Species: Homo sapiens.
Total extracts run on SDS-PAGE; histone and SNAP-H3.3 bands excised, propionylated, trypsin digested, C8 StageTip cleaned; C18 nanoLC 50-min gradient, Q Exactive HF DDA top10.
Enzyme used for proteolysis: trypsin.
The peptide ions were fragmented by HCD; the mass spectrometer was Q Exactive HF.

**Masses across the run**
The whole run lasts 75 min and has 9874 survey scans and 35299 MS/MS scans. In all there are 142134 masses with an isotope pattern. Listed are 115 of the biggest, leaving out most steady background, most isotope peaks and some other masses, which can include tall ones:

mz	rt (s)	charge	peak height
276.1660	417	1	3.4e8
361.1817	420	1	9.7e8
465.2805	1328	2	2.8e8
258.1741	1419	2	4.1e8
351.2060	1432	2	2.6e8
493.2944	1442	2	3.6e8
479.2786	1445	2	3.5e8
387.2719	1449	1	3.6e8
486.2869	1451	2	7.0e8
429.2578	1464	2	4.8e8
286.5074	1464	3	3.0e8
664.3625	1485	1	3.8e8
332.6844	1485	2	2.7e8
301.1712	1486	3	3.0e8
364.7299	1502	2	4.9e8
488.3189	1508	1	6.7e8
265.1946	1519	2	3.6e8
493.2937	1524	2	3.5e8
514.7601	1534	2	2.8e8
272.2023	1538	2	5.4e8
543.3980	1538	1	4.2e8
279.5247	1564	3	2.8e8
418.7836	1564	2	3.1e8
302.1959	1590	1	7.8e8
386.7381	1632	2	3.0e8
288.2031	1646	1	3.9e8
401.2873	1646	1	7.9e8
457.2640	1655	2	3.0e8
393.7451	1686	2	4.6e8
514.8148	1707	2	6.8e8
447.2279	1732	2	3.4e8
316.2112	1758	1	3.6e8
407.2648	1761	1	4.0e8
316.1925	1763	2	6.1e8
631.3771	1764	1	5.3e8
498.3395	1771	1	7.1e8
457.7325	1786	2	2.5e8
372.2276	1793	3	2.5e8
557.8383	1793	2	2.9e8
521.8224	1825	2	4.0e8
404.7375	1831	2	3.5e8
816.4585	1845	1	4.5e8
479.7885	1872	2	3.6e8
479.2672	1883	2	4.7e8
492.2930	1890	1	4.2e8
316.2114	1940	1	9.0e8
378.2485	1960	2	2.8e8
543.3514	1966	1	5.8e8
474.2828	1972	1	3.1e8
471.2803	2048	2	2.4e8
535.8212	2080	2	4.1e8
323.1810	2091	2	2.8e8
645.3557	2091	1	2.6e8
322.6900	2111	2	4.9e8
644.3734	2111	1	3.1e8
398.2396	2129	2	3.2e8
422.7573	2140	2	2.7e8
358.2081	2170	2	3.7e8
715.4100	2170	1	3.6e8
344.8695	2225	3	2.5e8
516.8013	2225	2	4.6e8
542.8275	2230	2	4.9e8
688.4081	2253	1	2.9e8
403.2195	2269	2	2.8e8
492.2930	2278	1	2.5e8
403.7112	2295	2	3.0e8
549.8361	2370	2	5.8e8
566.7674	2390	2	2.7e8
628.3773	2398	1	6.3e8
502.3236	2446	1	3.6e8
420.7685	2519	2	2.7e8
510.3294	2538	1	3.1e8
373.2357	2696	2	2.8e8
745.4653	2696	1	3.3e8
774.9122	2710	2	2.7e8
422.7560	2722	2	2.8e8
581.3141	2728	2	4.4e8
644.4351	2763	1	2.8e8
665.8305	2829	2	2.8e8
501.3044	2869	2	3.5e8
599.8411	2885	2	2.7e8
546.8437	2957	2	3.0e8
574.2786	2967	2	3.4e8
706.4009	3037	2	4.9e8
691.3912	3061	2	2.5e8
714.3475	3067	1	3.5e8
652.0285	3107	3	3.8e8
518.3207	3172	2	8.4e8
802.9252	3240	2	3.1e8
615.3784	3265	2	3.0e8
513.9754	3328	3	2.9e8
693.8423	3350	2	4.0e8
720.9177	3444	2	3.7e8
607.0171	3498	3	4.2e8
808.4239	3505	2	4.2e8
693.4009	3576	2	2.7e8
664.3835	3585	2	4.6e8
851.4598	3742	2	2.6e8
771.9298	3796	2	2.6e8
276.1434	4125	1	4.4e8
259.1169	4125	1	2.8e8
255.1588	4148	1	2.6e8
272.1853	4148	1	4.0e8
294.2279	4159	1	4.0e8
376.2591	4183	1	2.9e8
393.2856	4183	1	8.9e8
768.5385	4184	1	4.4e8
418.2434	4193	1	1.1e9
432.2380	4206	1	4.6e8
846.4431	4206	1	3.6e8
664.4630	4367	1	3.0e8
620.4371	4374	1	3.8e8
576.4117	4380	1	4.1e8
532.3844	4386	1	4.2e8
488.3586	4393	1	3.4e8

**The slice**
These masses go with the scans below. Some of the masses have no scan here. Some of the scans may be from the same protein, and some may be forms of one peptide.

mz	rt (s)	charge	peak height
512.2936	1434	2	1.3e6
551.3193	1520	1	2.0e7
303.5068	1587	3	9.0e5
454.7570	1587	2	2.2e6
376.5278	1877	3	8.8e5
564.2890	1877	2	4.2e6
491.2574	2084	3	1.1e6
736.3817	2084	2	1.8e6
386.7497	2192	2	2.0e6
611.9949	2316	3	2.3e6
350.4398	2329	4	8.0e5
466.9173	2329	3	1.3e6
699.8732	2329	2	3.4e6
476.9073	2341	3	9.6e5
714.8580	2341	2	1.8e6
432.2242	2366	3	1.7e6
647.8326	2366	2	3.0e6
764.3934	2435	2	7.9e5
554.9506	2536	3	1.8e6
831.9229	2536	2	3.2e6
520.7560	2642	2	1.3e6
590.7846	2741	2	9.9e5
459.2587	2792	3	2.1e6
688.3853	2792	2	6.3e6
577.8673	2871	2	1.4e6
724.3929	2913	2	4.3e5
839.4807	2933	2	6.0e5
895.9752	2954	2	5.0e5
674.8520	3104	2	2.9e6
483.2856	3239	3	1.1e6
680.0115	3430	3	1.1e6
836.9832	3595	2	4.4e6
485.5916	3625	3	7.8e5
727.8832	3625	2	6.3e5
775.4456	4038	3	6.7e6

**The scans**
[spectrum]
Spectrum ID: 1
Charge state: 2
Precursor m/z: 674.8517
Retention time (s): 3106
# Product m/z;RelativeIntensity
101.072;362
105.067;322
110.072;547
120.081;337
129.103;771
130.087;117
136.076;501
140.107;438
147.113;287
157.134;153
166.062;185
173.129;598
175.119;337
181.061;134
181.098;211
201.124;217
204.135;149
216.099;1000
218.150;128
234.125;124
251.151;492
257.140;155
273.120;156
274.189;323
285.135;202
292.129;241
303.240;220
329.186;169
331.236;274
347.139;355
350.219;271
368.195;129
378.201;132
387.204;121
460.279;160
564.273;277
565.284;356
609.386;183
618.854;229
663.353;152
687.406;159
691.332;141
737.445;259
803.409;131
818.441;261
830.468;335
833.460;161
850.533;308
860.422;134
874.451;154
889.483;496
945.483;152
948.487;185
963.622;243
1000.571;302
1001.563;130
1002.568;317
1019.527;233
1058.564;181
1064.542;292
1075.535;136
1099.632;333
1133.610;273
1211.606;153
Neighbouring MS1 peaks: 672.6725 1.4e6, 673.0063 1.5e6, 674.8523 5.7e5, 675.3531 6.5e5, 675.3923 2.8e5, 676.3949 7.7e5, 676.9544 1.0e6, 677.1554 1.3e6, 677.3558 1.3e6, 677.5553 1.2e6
Top hit: SQMLAMNIEK[Propionyl]K (prob. 90%)
Source protein: Eukaryotic translation initiation factor 3 subunit E (EIF3E, P60228)
Peak annotations:
- 216.099: b2
- 129.103: y1-18
- 889.483: y7
- 101.072: imm. Q
- 347.139: b3
- 1002.568: y8
- 147.113: y1
- 331.236: y2
- 1133.610: y9
- 818.441: y6
- 460.279: y3
- 687.406: y5
- 130.087: y1-17

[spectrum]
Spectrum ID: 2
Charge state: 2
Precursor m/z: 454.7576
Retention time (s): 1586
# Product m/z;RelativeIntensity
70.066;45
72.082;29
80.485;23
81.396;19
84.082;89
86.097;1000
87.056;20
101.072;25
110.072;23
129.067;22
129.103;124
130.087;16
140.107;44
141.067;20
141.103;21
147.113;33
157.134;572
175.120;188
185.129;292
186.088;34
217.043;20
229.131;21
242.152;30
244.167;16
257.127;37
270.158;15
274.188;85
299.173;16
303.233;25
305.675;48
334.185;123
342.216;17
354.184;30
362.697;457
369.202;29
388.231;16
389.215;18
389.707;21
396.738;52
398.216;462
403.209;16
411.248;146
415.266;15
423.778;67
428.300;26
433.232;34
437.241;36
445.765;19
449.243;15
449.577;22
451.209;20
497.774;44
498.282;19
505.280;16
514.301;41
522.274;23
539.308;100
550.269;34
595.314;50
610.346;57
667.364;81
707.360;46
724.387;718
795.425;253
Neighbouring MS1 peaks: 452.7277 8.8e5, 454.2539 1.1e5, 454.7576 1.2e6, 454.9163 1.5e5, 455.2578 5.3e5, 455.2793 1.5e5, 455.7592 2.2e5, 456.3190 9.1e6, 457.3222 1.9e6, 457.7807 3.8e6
Top hit: LAGGAQHVR (prob. 99%)
Source protein: WW domain-containing transcription regulator protein 1 (WWTR1, Q9GZV5)
Peak annotations:
- 86.097: imm. L/I
- 724.387: y7
- 157.134: a2
- 398.216: y8(2+)
- 362.697: y7(2+)
- 185.129: b2
- 795.425: y8
- 175.120: y1
- 411.248: y3
- 334.185: y6(2+)
- 539.308: y4
- 274.188: y2
- 667.364: y6
- 610.346: y5
- 305.675: y5(2+)
- 707.360: y7-17
- 257.127: internal GAQ
- 186.088: internal AGG
- 242.152: b3
- 354.184: y7-17(2+)
- 72.082: imm. V
- 101.072: imm. Q
- 110.072: imm. H
- 129.067: internal AG
- 389.707: y8-17(2+)
- 299.173: b4
- 270.158: y4(2+)

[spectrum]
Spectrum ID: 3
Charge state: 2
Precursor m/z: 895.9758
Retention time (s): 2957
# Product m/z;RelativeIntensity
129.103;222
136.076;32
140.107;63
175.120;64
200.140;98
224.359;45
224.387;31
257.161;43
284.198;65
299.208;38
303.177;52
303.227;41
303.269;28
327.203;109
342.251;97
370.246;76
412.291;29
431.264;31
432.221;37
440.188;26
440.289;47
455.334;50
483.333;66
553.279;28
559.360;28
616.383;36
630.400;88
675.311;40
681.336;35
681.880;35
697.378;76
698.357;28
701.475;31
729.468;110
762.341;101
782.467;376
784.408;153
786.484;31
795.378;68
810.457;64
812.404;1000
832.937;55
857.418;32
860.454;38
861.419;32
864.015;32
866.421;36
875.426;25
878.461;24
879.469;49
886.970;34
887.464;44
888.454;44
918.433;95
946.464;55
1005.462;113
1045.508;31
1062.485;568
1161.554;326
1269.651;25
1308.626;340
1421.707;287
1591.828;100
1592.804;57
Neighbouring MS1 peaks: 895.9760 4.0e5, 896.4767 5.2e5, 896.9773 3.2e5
Top hit: AKGILFVGSGVSGGEEGAR (prob. 99%)
Source protein: 6-phosphogluconate dehydrogenase, decarboxylating (PGD, P52209)
Peak annotations:
- 1062.485: y12
- 1308.626: y14
- 1161.554: y13
- 1421.707: y15
- 1005.462: y11
- 729.468: b7
- 762.341: y8
- 1591.828: y17
- 200.140: b2
- 342.251: a4
- 918.433: y10
- 630.400: b6
- 370.246: b4
- 483.333: b5
- 284.198: internal GIL
- 175.120: y1
- 303.177: y3
- 455.334: a5
- 887.464: parent-17(2+)
- 257.161: b3
- 675.311: y7
- 299.208: internal KGI
- 860.454: y18(2+)
- 432.221: y4
- 886.970: parent-18(2+)
- 861.419: y9
- 701.475: a7
- 431.264: internal GILF
- 786.484: b8
- 412.291: internal KGIL

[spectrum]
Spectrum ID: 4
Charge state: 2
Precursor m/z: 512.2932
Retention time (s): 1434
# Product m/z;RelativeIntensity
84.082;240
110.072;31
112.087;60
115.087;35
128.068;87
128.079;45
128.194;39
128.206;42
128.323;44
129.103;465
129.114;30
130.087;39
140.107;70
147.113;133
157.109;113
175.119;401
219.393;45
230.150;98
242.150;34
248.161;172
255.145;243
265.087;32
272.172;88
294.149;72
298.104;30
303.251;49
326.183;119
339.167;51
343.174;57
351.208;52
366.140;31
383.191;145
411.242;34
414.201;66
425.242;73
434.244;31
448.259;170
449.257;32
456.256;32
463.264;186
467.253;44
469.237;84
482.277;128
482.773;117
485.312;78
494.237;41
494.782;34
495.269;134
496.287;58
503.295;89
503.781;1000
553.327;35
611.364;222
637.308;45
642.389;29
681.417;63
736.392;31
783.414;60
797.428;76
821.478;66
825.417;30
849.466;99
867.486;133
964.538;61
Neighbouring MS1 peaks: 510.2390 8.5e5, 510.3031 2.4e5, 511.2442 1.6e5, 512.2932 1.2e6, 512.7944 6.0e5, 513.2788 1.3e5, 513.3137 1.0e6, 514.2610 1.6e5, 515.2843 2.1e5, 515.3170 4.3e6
Top hit: RGEKHQLR (prob. 98%)
Source protein: 26S proteasome non-ATPase regulatory subunit 9 (PSMD9, O00233)
Peak annotations:
- 503.781: parent-17(2+)
- 175.119: y1
- 84.082: imm. K-17
- 867.486: y7
- 157.109: y1-18
- 849.466: b7
- 503.295: parent-18(2+)
- 425.242: b7(2+)
- 821.478: a7
- 681.417: y5
- 112.087: imm. R-17
- 343.174: b3
- 553.327: y4
- 110.072: imm. H
- 736.392: b6
- 434.244: y7(2+)
- 129.114: a1

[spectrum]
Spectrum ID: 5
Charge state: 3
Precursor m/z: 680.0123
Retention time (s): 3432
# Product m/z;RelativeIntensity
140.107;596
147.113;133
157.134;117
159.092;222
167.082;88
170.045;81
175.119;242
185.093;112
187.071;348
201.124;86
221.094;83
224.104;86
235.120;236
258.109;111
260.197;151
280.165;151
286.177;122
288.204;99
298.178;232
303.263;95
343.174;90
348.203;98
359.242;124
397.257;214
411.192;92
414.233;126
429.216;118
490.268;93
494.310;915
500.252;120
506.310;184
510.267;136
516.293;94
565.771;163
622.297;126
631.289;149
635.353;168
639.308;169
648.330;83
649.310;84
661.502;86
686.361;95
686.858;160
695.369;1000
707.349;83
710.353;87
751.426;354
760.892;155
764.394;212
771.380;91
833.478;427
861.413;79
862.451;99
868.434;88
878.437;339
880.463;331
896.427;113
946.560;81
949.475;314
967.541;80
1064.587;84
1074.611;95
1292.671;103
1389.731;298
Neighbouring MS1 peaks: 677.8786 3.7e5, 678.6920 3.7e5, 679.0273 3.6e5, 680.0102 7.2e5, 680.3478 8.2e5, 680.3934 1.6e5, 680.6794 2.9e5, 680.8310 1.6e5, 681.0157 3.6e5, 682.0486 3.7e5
Top hit: YGPSLMPGGNK[Propionyl]EAWPHIK (prob. 90%)
Source protein: 6-phosphogluconate dehydrogenase, decarboxylating (PGD, P52209)
Peak annotations:
- 695.369: y12(2+)
- 494.310: y4
- 751.426: y6
- 880.463: y7
- 1389.731: y12
- 235.120: internal PH
- 298.178: internal PSL
- 159.092: imm. W
- 397.257: y3
- 639.308: internal PGGNK[Propionyl]E
- 686.858: y12-17(2+)
- 760.892: y13(2+)
- 260.197: y2
- 280.165: internal PSL-18
- 631.289: b6-18
- 510.267: internal PGGNK[Propionyl]
- 147.113: y1
- 500.252: b5-18
- 429.216: internal PSLM
- 185.093: internal PS
- 1292.671: y11
- 862.451: y7-18
- 348.203: internal PHI
- 686.361: y12-18(2+)
- 167.082: internal PS-18
- 201.124: internal SL
- 1064.587: y8
- 221.094: b2

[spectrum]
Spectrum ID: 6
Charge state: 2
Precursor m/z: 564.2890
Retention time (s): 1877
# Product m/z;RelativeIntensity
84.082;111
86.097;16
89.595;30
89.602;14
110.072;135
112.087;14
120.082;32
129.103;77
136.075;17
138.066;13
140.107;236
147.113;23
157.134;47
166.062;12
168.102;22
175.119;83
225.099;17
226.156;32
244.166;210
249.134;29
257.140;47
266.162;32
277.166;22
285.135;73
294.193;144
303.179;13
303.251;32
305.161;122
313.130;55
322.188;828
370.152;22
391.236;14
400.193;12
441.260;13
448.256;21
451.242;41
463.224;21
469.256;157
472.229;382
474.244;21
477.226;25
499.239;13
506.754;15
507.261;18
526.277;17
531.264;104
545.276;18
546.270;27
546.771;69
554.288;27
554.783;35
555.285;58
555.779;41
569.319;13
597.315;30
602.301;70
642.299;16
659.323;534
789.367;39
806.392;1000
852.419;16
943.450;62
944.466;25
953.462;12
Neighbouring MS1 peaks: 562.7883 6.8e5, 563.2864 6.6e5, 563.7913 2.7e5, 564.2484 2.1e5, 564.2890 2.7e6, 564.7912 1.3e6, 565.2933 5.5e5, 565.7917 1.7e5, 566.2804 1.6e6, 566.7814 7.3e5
Top hit: K[Propionyl]HFGAGGNQR (prob. 85%); or [Propionyl]-KHFGAGGNQR (prob. 5%)
Same sequence; the site is what is uncertain.
Source protein: Vacuolar protein sorting-associated protein 35 (VPS35, Q96QK1)
Peak annotations under the best match:
- 806.392: y8
- 322.188: b2
- 659.323: y7
- 472.229: y9(2+)
- 469.256: b3
- 294.193: a2
- 110.072: imm. H
- 305.161: b2-17
- 531.264: y5
- 175.119: y1
- 285.135: internal HF
- 602.301: y6
- 943.450: y9
- 555.285: parent-18(2+)
- 257.140: internal HF-28
- 157.134: a1
- 451.242: b3-18
- 555.779: parent-17(2+)
- 789.367: y8-17
- 120.082: imm. F
- 597.315: b5
- 474.244: y4
- 526.277: b4
- 642.299: y7-17
- 112.087: imm. R-17
- 303.179: y2
- 569.319: a5
- 441.260: a3
- 953.462: b9
- 400.193: y3-17

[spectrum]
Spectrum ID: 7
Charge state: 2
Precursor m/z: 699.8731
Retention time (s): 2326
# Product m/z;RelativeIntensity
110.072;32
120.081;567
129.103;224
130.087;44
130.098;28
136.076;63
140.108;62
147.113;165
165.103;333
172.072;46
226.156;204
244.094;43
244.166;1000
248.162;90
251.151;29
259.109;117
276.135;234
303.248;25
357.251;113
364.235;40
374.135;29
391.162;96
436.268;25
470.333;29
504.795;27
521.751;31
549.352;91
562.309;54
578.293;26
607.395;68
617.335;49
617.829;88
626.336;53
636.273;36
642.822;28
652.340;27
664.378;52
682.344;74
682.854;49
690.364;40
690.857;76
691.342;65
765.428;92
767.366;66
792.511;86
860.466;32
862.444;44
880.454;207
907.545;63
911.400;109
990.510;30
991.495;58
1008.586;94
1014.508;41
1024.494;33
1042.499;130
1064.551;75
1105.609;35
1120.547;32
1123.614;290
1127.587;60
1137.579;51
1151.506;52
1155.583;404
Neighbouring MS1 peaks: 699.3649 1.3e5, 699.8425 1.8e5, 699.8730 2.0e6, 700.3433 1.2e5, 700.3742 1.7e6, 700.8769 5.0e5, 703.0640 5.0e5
Top hit: FQDTDGKHLLPK (prob. 99%)
Source protein: 6-phosphogluconate dehydrogenase, decarboxylating (PGD, P52209)
Peak annotations:
- 244.166: y2
- 120.081: imm. F
- 1155.583: b10
- 1123.614: y10
- 276.135: b2
- 129.103: y1-18
- 226.156: y2-18
- 147.113: y1
- 1042.499: b9
- 259.109: b2-17
- 357.251: y3
- 911.400: b8-18
- 391.162: b3
- 1008.586: y9
- 617.829: y11-17(2+)
- 792.511: y7
- 607.395: y5
- 907.545: y8
- 1127.587: a10
- 562.309: y10(2+)
- 626.336: y11(2+)
- 1137.579: b10-18
- 617.335: y11-18(2+)
- 130.087: y1-17
- 244.094: internal QD
- 1014.508: a9
- 364.235: internal HLL
- 1105.609: y10-18
- 1024.494: b9-18
- 110.072: imm. H
- 521.751: b9(2+)
- 470.333: y4
- 251.151: internal HL
- 374.135: b3-17
- 504.795: y9(2+)
- 578.293: b10(2+)
- 436.268: internal GKHL

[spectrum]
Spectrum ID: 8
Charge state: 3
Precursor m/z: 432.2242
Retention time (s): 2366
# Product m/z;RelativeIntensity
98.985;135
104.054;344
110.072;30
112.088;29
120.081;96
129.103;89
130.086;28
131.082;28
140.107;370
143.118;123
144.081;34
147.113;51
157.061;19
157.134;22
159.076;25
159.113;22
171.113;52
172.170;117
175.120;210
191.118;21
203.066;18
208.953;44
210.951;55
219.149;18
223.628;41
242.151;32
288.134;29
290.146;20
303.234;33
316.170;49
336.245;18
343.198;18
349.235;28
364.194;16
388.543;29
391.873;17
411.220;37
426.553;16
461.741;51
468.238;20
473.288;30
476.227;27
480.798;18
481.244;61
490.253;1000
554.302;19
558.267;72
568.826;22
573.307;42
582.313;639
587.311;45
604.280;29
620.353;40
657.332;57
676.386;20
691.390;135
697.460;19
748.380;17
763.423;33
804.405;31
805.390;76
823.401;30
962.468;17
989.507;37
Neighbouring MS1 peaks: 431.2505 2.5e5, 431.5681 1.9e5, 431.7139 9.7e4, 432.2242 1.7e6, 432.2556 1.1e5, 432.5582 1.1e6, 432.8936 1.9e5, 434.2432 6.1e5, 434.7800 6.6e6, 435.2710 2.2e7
Top hit: MK[Propionyl]GTFVERDR (prob. 90%)
Source protein: U1 small nuclear ribonucleoprotein A (SNRPA, P09012)
Peak annotations:
- 490.253: y8(2+)
- 582.313: y9(2+)
- 104.054: imm. M
- 175.120: y1
- 120.081: imm. F
- 558.267: y4-17
- 481.244: y8-18(2+)
- 657.332: y5-17
- 461.741: y7(2+)
- 316.170: b2
- 573.307: y9-18(2+)
- 223.628: y3(2+)
- 411.220: y6(2+)
- 242.151: internal K[Propionyl]G
- 804.405: y6-17
- 112.088: imm. R-17
- 604.280: b5-17
- 388.543: y9(3+)
- 131.082: internal GT-28
- 159.076: internal GT
- 290.146: y2
- 343.198: internal K[Propionyl]GT
- 962.468: y8-17
- 426.553: parent-17(3+)

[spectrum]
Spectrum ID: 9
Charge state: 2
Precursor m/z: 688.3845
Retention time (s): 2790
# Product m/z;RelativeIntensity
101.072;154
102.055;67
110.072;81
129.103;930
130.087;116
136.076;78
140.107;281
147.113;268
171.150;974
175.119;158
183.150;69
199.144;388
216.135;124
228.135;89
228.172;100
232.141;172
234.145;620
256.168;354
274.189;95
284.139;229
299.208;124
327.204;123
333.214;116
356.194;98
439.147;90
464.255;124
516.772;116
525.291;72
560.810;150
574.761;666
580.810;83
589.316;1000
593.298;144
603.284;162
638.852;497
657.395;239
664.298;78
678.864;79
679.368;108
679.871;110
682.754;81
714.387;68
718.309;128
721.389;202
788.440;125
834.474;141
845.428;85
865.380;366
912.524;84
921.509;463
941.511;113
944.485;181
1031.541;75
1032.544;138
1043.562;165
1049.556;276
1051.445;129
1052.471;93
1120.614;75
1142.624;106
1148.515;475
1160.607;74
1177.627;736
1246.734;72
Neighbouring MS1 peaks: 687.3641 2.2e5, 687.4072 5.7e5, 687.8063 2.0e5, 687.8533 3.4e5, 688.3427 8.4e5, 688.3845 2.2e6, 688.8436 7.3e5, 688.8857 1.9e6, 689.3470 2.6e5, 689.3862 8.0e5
Top hit: VVGAQSLKEMVSK (prob. 99%)
Source protein: 6-phosphogluconate dehydrogenase, decarboxylating (PGD, P52209)
Peak annotations:
- 589.316: y11(2+)
- 171.150: a2
- 129.103: y1-18
- 1177.627: y11
- 234.145: y2
- 638.852: y12(2+)
- 921.509: y8
- 199.144: b2
- 256.168: b3
- 1049.556: y9
- 147.113: y1
- 721.389: y6
- 1043.562: b10
- 101.072: imm. Q
- 560.810: y10(2+)
- 593.298: y5
- 834.474: y7
- 1032.544: y9-17
- 299.208: a4
- 464.255: y4
- 216.135: y2-18
- 327.204: b4
- 333.214: y3
- 130.087: y1-17
- 516.772: y9-17(2+)
- 679.871: parent-17(2+)
- 1142.624: b11
- 228.172: a3
- 356.194: internal VGAQ
- 228.135: internal VGA
- 912.524: b9
- 580.810: y11-17(2+)
- 1031.541: y9-18
- 1120.614: y10
- 1160.607: y11-17
- 525.291: y9(2+)
- 102.055: imm. E

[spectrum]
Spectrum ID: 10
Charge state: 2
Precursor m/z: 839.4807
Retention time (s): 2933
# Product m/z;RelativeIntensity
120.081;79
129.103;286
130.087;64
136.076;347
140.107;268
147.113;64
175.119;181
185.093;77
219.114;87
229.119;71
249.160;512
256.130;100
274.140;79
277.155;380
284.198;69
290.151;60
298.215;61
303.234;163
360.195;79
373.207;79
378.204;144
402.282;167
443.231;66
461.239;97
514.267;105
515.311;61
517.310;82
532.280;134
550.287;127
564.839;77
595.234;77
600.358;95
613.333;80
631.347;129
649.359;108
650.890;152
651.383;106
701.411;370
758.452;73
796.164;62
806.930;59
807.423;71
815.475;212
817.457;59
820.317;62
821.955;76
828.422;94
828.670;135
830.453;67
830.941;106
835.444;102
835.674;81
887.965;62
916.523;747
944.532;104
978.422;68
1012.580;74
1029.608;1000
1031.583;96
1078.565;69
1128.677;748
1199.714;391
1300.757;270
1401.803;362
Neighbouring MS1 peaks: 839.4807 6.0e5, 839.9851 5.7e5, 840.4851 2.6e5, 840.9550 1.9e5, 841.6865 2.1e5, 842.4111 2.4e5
Top hit: YLTTAVITNK[Propionyl]DVRK (prob. 90%)
Source protein: Eukaryotic translation initiation factor 3 subunit E (EIF3E, P60228)
Peak annotations:
- 1029.608: y8
- 1128.677: y9
- 916.523: y7
- 249.160: a2
- 1199.714: y10
- 277.155: b2
- 701.411: y12(2+)
- 1401.803: y12
- 136.076: imm. Y
- 129.103: y1-18
- 1300.757: y11
- 815.475: y6
- 402.282: y3
- 650.890: y11(2+)
- 378.204: b3
- 532.280: b5-18
- 631.347: b6-18
- 550.287: b5
- 649.359: b6
- 256.130: internal TTA-18
- 461.239: b4-18
- 600.358: y10(2+)
- 517.310: y4
- 274.140: internal TTA
- 373.207: internal TTAV
- 360.195: b3-18
- 564.839: y9(2+)
- 1012.580: y8-17
- 284.198: internal AVI
- 130.087: y1-17
- 147.113: y1
- 515.311: y8(2+)

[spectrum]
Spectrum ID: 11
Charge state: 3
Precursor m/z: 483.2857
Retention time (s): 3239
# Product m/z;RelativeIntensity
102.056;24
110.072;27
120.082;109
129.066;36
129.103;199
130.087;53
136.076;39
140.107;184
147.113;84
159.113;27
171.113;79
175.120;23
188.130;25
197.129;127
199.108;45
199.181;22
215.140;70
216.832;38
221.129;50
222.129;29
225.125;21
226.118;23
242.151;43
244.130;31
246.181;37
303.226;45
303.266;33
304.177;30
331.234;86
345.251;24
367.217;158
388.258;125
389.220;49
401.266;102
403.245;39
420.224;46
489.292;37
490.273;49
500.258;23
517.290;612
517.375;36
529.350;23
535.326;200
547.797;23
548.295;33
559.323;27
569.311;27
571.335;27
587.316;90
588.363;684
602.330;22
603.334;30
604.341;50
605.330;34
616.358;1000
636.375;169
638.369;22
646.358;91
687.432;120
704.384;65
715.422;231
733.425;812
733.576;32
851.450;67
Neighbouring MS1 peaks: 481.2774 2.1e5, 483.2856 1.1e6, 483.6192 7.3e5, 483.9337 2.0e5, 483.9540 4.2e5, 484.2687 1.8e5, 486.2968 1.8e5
Top hit: unassigned

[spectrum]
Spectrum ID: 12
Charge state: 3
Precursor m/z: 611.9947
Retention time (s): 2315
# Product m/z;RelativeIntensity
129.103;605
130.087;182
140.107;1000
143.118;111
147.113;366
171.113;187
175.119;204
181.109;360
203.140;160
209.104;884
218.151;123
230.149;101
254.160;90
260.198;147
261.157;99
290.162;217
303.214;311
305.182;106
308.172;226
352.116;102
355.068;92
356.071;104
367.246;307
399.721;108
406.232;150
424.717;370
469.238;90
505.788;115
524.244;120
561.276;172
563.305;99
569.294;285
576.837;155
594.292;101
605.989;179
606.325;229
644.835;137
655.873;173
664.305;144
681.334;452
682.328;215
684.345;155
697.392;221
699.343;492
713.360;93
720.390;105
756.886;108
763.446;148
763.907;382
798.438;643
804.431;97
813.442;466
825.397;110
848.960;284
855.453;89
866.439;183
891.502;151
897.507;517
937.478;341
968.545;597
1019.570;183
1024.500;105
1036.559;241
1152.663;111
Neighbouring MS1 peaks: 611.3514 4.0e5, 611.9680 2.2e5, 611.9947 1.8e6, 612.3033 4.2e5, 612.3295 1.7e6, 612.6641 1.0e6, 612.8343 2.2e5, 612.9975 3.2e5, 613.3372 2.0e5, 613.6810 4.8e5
Top hit: HAVSEGTK[Propionyl]AVTKYTSAK (prob. 90%)
Source protein: Histone H2B type 1-K (H2BC12, O60814) (or a close relative)
Peak annotations:
- 209.104: b2
- 798.438: y7
- 129.103: y1-18
- 968.545: y9
- 897.507: y8
- 813.442: y15(2+)
- 763.907: y14(2+)
- 424.717: b8-18(2+)
- 147.113: y1
- 181.109: a2
- 937.478: b9
- 569.294: y5
- 848.960: y16(2+)
- 606.325: parent-17(3+)
- 308.172: b3
- 697.392: y6
- 290.162: b3-18
- 171.113: internal AV
- 866.439: b8
- 130.087: y1-17
- 605.989: parent-18(3+)
- 655.873: y12(2+)
- 576.837: y10(2+)
- 406.232: y4
- 664.305: b7-18
- 218.151: y2
- 524.244: b5
- 143.118: internal AV-28
- 1152.663: y10
- 399.721: y7(2+)
- 756.886: b14-17(2+)
- 305.182: y3
- 720.390: y13(2+)
- 230.149: internal TK
- 804.431: y15-18(2+)
- 469.238: b9(2+)

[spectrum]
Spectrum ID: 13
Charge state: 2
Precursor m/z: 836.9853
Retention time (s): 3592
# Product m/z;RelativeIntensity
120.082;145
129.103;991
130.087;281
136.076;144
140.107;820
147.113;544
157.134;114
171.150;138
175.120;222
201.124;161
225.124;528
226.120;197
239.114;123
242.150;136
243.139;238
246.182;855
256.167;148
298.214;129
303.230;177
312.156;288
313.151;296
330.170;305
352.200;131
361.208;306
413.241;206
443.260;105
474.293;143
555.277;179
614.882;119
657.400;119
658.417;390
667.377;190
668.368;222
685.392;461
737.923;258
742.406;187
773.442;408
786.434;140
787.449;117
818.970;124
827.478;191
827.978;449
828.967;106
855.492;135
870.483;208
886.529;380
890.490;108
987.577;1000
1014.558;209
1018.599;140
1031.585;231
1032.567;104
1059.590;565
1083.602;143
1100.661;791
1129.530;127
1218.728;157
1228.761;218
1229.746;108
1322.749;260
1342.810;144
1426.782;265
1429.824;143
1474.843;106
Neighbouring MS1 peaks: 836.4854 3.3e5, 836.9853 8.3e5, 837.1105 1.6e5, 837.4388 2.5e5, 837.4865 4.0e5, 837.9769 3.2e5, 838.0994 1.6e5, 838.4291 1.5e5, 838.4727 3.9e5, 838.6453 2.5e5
Top hit: VVGAQSLKEMVSK[Propionyl]LK (prob. 20%); or VVGAQSLK[Propionyl]EMVSKLK (prob. 5%); or other (prob. 75%)
Same sequence; the site is what is uncertain.
Source protein: 6-phosphogluconate dehydrogenase, decarboxylating (PGD, P52209), if the peptide is right
Peak annotations under the best match:
- 129.103: y1-18
- 147.113: y1
- 827.978: parent-18(2+)
- 130.087: y1-17
- 737.923: y13(2+)
- 1218.728: y10
- 256.167: b3
- 1018.599: y8
- 171.150: a2
- 787.449: y14(2+)
- 890.490: y7
- 1474.843: y13

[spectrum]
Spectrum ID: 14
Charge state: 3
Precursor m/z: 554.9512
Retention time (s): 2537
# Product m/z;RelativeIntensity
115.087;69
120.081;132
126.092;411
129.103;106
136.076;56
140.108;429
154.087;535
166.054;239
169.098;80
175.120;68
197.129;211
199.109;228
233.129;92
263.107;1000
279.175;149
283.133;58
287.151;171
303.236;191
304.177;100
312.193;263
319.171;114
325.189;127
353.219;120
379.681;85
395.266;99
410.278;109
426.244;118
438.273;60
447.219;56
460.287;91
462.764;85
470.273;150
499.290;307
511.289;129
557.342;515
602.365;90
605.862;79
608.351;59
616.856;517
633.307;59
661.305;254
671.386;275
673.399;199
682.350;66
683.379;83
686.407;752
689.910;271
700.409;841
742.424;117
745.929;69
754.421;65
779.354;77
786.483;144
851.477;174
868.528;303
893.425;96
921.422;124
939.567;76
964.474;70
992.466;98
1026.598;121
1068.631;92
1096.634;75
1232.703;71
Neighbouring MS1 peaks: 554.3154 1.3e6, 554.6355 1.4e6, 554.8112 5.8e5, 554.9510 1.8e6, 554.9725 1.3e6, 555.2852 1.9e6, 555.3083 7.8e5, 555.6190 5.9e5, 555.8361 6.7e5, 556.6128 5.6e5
Top hit: GGNRFEPYANPTK[Propionyl]R (prob. 90%)
Source protein: Heterogeneous nuclear ribonucleoprotein M (HNRNPM, P52272)
Peak annotations:
- 557.342: y4
- 671.386: y5
- 661.305: b6
- 279.175: y4(2+)
- 120.081: imm. F
- 921.422: b8
- 742.424: y6
- 992.466: b9
- 893.425: a8
- 460.287: y3
- 379.681: b7(2+)
- 175.120: y1
- 136.076: imm. Y

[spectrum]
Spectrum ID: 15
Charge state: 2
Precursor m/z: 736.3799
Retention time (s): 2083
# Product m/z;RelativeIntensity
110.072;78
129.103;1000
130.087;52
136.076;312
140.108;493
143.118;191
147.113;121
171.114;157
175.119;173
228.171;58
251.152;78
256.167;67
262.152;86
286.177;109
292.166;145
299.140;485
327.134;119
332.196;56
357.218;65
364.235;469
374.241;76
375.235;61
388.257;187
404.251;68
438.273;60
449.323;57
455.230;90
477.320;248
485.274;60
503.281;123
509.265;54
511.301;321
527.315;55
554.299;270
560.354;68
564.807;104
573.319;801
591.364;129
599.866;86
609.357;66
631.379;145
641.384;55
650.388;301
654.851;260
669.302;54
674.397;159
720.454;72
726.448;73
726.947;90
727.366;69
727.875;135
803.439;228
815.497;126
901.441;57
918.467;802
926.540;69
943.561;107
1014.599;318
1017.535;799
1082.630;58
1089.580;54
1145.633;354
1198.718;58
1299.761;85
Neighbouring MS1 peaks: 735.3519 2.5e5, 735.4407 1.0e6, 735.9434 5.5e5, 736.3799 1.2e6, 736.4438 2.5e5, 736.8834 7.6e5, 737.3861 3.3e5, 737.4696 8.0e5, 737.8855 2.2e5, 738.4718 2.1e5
Top hit: YYKVDENGKISR (prob. 99%)
Source protein: Ubiquitin-ribosomal protein eS31 fusion protein (RPS27A, P62979)
Peak annotations:
- 918.467: y8
- 573.319: y10(2+)
- 1017.535: y9
- 299.140: a2
- 1145.633: y10
- 136.076: imm. Y
- 554.299: b4
- 654.851: y11(2+)
- 803.439: y7
- 175.119: y1
- 674.397: y6
- 292.166: internal YK
- 727.875: parent-17(2+)
- 327.134: b2
- 564.807: y10-17(2+)
- 455.230: b3
- 262.152: y2
- 560.354: y5
- 375.235: y3
- 228.171: internal KV
- 901.441: y8-17

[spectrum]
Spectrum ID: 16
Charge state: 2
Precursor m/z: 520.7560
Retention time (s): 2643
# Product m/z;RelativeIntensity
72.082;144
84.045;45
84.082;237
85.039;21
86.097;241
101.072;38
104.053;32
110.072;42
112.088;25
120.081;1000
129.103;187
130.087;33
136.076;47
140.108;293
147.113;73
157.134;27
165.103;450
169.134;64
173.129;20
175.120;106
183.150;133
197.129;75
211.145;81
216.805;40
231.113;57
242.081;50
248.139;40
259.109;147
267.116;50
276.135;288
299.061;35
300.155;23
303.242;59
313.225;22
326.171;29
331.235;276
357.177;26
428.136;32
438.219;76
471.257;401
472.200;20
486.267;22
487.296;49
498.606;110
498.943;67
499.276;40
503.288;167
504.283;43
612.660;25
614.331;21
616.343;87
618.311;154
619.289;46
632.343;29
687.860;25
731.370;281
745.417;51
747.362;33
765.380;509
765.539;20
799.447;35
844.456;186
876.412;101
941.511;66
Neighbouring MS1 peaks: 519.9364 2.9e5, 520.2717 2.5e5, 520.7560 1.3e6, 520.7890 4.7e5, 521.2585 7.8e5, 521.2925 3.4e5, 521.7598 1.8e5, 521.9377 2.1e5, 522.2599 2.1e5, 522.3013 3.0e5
Top hit: FQFDGDK[Propionyl]K (prob. 90%)
Source protein: 6-phosphogluconate dehydrogenase, decarboxylating (PGD, P52209)
Peak annotations:
- 120.081: imm. F
- 765.380: y6
- 276.135: b2
- 331.235: y2
- 84.082: imm. K-17
- 129.103: y1-18
- 503.288: y4
- 618.311: y5
- 259.109: b2-17
- 876.412: y7-17
- 438.219: y7-18(2+)
- 147.113: y1
- 84.045: imm. Q-17
- 248.139: a2
- 101.072: imm. Q
- 130.087: y1-17
- 747.362: y6-18
- 357.177: internal GDK[Propionyl]
- 313.225: y2-18

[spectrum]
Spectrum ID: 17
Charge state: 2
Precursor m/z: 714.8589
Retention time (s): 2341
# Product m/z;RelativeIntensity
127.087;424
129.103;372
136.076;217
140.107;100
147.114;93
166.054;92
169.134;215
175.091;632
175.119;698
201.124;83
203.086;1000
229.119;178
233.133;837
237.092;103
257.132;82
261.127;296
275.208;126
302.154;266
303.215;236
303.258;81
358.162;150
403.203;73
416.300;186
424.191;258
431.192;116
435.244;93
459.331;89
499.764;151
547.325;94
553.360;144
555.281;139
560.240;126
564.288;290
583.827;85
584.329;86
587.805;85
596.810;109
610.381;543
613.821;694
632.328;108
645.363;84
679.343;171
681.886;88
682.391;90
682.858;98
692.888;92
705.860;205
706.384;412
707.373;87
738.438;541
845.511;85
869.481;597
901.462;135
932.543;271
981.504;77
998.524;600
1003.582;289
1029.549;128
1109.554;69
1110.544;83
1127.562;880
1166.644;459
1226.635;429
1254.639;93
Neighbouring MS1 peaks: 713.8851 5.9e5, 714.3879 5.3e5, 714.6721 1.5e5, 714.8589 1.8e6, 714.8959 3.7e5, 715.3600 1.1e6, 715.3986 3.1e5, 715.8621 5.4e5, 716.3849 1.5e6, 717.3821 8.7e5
Top hit: AMVEEMQGHLKR (prob. 99%)
Source protein: Transducin beta-like protein 2 (TBL2, Q9Y4P3)
Peak annotations:
- 203.086: b2
- 1127.562: y9
- 175.119: y1
- 613.821: y10(2+)
- 175.091: a2
- 998.524: y8
- 869.481: y7
- 610.381: y5
- 738.438: y6
- 1226.635: y10
- 564.288: y9(2+)
- 302.154: b3
- 303.215: y2
- 705.860: parent-18(2+)
- 416.300: y3
- 229.119: internal VE
- 679.343: y11(2+)
- 499.764: y8(2+)
- 358.162: internal VEE
- 553.360: y4
- 555.281: y9-18(2+)
- 560.240: b5
- 435.244: y7(2+)
- 1110.544: y9-17
- 201.124: internal VE-28
- 981.504: y8-17
- 1109.554: y9-18

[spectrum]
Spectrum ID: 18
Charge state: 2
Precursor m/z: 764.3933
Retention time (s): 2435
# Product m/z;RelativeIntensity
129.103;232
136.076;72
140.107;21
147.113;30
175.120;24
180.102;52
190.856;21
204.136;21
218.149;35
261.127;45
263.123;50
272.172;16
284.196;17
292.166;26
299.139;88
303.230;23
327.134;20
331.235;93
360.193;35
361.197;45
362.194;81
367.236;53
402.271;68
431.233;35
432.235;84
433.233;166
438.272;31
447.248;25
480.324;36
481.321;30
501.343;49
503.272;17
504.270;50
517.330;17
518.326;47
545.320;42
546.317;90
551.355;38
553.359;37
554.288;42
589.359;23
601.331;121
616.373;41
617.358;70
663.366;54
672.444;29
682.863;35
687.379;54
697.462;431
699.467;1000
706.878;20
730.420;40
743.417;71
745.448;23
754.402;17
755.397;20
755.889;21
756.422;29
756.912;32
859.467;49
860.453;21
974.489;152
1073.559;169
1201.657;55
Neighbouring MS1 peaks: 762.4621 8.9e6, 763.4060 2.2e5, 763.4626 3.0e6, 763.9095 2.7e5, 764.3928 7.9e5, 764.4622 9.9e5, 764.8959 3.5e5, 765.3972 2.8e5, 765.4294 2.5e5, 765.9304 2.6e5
Relative to scan 15, the neutral mass is about 56.03 Da heavier. Shared peaks include that scan's b2 and y1. Moved by the same mass: scan 15's y5 to 616.373, y6 to 730.420, y7 to 859.467, y8 to 974.489, y9 to 1073.559.
Top hit: YYKVDENGK[Propionyl]ISR (prob. 80%); or other (prob. 20%)
Source protein: Ubiquitin-ribosomal protein eS31 fusion protein (RPS27A, P62979), if the peptide is right
Peak annotations:
- 1073.559: y9
- 974.489: y8
- 601.331: y10(2+)
- 299.139: a2
- 136.076: imm. Y
- 1201.657: y10
- 859.467: y7
- 616.373: y5
- 730.420: y6
- 682.863: y11(2+)
- 175.120: y1
- 755.889: parent-17(2+)
- 327.134: b2
- 755.397: parent-18(2+)

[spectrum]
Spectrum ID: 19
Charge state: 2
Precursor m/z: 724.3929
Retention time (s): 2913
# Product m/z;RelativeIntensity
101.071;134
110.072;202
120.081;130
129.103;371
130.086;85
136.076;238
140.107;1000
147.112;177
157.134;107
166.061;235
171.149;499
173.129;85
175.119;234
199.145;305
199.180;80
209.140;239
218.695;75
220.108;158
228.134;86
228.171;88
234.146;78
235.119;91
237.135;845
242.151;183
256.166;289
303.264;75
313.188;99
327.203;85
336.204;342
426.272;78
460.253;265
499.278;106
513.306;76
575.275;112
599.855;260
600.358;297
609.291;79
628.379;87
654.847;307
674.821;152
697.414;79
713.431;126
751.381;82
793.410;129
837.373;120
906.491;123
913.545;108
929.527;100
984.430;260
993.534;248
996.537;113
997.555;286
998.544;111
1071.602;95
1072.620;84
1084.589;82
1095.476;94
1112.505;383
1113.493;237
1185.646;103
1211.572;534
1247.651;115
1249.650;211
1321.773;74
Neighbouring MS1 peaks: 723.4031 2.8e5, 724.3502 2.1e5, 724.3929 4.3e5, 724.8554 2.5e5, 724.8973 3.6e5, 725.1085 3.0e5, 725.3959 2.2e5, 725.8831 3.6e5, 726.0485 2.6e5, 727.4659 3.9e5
Compared with scan 9, this peptide measures about 72.02 Da heavier. The peaks in common include scan 9's b2, b3, b4, y1 and y2. Shifted by that mass: that scan's y6 to 793.410, y7 to 906.491, y8 to 993.534, y11 to 1249.650.
Top hit: VVGAQSLK[Propionyl]EM[Oxidation]VSK (prob. 90%)
Source protein: 6-phosphogluconate dehydrogenase, decarboxylating (PGD, P52209)
Peak annotations:
- 171.149: a2
- 129.103: y1-18
- 199.145: b2
- 256.166: b3
- 993.534: y8
- 1249.650: y11
- 147.112: y1
- 101.071: imm. Q
- 793.410: y6
- 906.491: y7
- 1185.646: y11-64
- 929.527: y8-64
- 228.171: a3
- 130.086: y1-17
- 327.203: b4
- 609.291: y5
- 234.146: y2

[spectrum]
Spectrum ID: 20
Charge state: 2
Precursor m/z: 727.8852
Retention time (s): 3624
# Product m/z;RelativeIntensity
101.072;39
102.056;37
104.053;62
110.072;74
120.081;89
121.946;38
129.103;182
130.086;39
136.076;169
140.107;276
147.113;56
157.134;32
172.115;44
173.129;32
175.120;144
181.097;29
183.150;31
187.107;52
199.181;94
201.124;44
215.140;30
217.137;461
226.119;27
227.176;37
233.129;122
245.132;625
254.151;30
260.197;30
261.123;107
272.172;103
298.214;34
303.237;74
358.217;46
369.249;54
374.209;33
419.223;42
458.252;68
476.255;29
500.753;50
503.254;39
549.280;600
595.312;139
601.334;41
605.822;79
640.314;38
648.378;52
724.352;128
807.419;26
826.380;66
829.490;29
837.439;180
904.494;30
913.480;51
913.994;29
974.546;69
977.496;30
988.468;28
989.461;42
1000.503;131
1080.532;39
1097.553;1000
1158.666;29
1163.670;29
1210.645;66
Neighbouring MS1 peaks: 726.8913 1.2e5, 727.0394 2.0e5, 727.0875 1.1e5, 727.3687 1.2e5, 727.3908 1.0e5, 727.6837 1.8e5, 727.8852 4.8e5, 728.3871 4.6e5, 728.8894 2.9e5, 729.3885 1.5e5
Top hit: MLIPYIEHWPR (prob. 99%)
Source protein: Ubiquinone biosynthesis protein COQ9, mitochondrial (COQ9, O75208)
Peak annotations:
- 1097.553: y8
- 245.132: b2
- 549.280: y8(2+)
- 217.137: a2
- 837.439: y6
- 136.076: imm. Y
- 175.120: y1
- 595.312: y4
- 1000.503: y7
- 724.352: y5
- 233.129: internal PY-28
- 261.123: internal PY
- 272.172: y2
- 199.181: internal LI-28
- 605.822: y9(2+)
- 110.072: imm. H
- 458.252: y3
- 1210.645: y9
- 104.053: imm. M
- 500.753: y7(2+)
- 358.217: b3
- 419.223: y6(2+)
- 1080.532: y8-17
- 503.254: internal PYIE
- 640.314: internal PYIEH
- 227.176: internal LI
- 102.056: imm. E
- 374.209: internal IPY

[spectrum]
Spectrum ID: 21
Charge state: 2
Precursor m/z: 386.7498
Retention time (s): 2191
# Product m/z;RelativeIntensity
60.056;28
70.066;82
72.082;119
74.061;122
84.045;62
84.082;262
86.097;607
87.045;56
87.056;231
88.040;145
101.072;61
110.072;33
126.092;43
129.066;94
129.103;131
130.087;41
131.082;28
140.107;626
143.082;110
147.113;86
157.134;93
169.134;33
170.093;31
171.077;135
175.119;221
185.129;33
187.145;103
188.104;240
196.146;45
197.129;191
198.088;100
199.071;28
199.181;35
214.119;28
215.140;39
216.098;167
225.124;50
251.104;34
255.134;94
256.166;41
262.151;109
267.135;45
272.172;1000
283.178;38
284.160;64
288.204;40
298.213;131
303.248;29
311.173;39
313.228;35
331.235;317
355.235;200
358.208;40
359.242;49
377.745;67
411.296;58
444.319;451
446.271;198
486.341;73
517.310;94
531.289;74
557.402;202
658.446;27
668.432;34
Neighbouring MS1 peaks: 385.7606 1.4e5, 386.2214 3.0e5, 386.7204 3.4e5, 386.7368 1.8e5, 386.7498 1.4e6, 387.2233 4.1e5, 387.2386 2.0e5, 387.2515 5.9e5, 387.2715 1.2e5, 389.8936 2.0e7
Top hit: SLGALK[Propionyl]K (prob. 35%); or other (prob. 65%)
Source protein: Transducin beta-like protein 2 (TBL2, Q9Y4P3), if the peptide is right
Peak annotations:
- 86.097: imm. L/I
- 444.319: y3
- 331.235: y2
- 84.082: imm. K-17
- 355.235: internal LGAL
- 129.103: y1-18
- 147.113: y1
- 377.745: parent-18(2+)
- 130.087: y1-17
- 311.173: b4-18
- 668.432: y6-17

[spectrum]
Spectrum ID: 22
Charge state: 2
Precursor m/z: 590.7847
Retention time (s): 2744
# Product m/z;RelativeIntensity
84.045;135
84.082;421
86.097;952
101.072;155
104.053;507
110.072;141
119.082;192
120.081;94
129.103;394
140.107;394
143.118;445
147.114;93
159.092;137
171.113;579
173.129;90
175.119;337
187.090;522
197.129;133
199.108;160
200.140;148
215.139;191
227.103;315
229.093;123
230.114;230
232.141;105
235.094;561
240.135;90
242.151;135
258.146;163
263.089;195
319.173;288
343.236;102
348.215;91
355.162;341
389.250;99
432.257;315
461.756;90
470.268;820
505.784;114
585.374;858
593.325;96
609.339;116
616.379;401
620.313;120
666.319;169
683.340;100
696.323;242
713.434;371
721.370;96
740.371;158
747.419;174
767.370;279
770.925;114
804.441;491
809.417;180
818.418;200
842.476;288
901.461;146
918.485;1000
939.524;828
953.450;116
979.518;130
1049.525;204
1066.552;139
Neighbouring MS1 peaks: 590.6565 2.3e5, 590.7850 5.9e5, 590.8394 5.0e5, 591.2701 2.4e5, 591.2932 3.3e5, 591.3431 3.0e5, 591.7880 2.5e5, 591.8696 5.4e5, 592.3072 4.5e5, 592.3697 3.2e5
Top hit: MMNGMK[Propionyl]LSGR (prob. 90%)
Source protein: Heterogeneous nuclear ribonucleoprotein M (HNRNPM, P52272)
Peak annotations:
- 918.485: y8
- 86.097: imm. L/I
- 235.094: a2
- 104.053: imm. M
- 804.441: y7
- 616.379: y5
- 175.119: y1
- 432.257: y4
- 319.173: y3
- 1049.525: y9
- 263.089: b2
- 747.419: y6
- 258.146: internal LSG
- 901.461: y8-17
- 232.141: y2
- 240.135: internal LSG-18

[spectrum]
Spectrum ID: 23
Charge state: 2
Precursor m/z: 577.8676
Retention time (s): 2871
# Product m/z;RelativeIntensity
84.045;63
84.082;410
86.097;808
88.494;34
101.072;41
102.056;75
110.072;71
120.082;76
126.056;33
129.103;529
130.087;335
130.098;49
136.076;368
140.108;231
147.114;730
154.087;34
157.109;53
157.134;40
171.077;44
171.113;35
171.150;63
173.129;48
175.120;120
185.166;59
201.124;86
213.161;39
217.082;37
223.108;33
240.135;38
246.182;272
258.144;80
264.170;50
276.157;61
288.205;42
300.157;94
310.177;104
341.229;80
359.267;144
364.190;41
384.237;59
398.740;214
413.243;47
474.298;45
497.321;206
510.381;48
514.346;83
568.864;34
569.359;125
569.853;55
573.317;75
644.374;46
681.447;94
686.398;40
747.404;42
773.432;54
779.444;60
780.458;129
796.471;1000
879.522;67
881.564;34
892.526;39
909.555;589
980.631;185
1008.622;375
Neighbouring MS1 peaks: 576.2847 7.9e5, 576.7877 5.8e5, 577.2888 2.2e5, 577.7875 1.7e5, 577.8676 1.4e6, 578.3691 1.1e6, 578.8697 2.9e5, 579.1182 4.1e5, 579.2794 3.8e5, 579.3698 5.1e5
Top hit: RQVLK[Propionyl]DLVK (prob. 90%)
Source protein: Eukaryotic translation initiation factor 3 subunit E (EIF3E, P60228)
Peak annotations:
- 796.471: b6
- 86.097: imm. L/I
- 147.114: y1
- 909.555: b7
- 129.103: y1-18
- 84.082: imm. K-17
- 1008.622: b8
- 130.087: y1-17
- 246.182: y2
- 398.740: b6(2+)
- 497.321: b4
- 980.631: a8
- 359.267: y3
- 569.359: parent-17(2+)
- 300.157: internal K[Propionyl]D
- 681.447: b5
- 341.229: b5(2+)
- 84.045: imm. Q-17
- 779.444: b6-17
- 185.166: internal VL-28
- 384.237: b3
- 413.243: internal LK[Propionyl]D
- 474.298: y4
- 101.072: imm. Q
- 892.526: b7-17
- 213.161: internal VL
- 881.564: a7
- 568.864: parent-18(2+)

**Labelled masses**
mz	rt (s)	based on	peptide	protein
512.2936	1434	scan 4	RGEKHQLR	PSMD9
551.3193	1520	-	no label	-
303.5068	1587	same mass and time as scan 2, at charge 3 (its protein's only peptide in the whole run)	LAGGAQHVR	WWTR1 (rests on one peptide)
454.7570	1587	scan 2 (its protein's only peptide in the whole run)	LAGGAQHVR	WWTR1 (rests on one peptide)
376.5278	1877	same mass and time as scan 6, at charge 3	K[Propionyl]HFGAGGNQR (site uncertain)	VPS35
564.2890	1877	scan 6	K[Propionyl]HFGAGGNQR (site uncertain)	VPS35
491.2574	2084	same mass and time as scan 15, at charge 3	YYKVDENGKISR	RPS27A
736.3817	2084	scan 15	YYKVDENGKISR	RPS27A
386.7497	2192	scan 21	SLGALK[Propionyl]K (only a guess)	TBL2, if the peptide is right
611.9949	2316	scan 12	HAVSEGTK[Propionyl]AVTKYTSAK	H2BC12 (or a close relative)
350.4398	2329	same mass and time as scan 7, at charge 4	FQDTDGKHLLPK	PGD
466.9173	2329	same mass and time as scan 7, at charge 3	FQDTDGKHLLPK	PGD
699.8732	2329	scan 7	FQDTDGKHLLPK	PGD
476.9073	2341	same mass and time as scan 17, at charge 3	AMVEEMQGHLKR	TBL2
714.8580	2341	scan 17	AMVEEMQGHLKR	TBL2
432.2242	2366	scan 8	MK[Propionyl]GTFVERDR	SNRPA
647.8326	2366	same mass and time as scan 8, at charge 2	MK[Propionyl]GTFVERDR	SNRPA
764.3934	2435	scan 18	YYKVDENGK[Propionyl]ISR (uncertain)	RPS27A, if the peptide is right
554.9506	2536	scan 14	GGNRFEPYANPTK[Propionyl]R	HNRNPM
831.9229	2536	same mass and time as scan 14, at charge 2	GGNRFEPYANPTK[Propionyl]R	HNRNPM
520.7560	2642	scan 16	FQFDGDK[Propionyl]K	PGD
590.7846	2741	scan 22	MMNGMK[Propionyl]LSGR	HNRNPM
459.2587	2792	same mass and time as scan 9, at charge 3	VVGAQSLKEMVSK	PGD
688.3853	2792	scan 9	VVGAQSLKEMVSK	PGD
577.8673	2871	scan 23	RQVLK[Propionyl]DLVK	EIF3E
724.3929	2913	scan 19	VVGAQSLK[Propionyl]EM[Oxidation]VSK	PGD
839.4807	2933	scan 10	YLTTAVITNK[Propionyl]DVRK	EIF3E
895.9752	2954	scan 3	AKGILFVGSGVSGGEEGAR	PGD
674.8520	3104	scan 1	SQMLAMNIEK[Propionyl]K	EIF3E
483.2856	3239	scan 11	no label	-
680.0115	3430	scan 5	YGPSLMPGGNK[Propionyl]EAWPHIK	PGD
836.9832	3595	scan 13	VVGAQSLKEMVSK[Propionyl]LK (only a guess)	PGD, if the peptide is right
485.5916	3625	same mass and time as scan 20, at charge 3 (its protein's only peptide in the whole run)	MLIPYIEHWPR	COQ9 (rests on one peptide)
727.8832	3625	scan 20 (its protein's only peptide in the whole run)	MLIPYIEHWPR	COQ9 (rests on one peptide)
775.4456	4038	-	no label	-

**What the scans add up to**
- Scans 1, 10 and 23: 3 peptides of Eukaryotic translation initiation factor 3 subunit E (EIF3E, P60228). These scans cover residues 256-269, 271-279 and 415-425 of its 445 residues.
- Scans 3, 5, 7, 9, 16 and 19: 5 peptides of 6-phosphogluconate dehydrogenase, decarboxylating (PGD, P52209). These scans cover residues 52-64, 118-154, 242-253 and 310-317 of its 483 residues. Scan 13 may belong here too.
- Scans 14 and 22: 2 peptides of Heterogeneous nuclear ribonucleoprotein M (HNRNPM, P52272). These scans cover residues 57-70 and 711-720 of its 730 residues.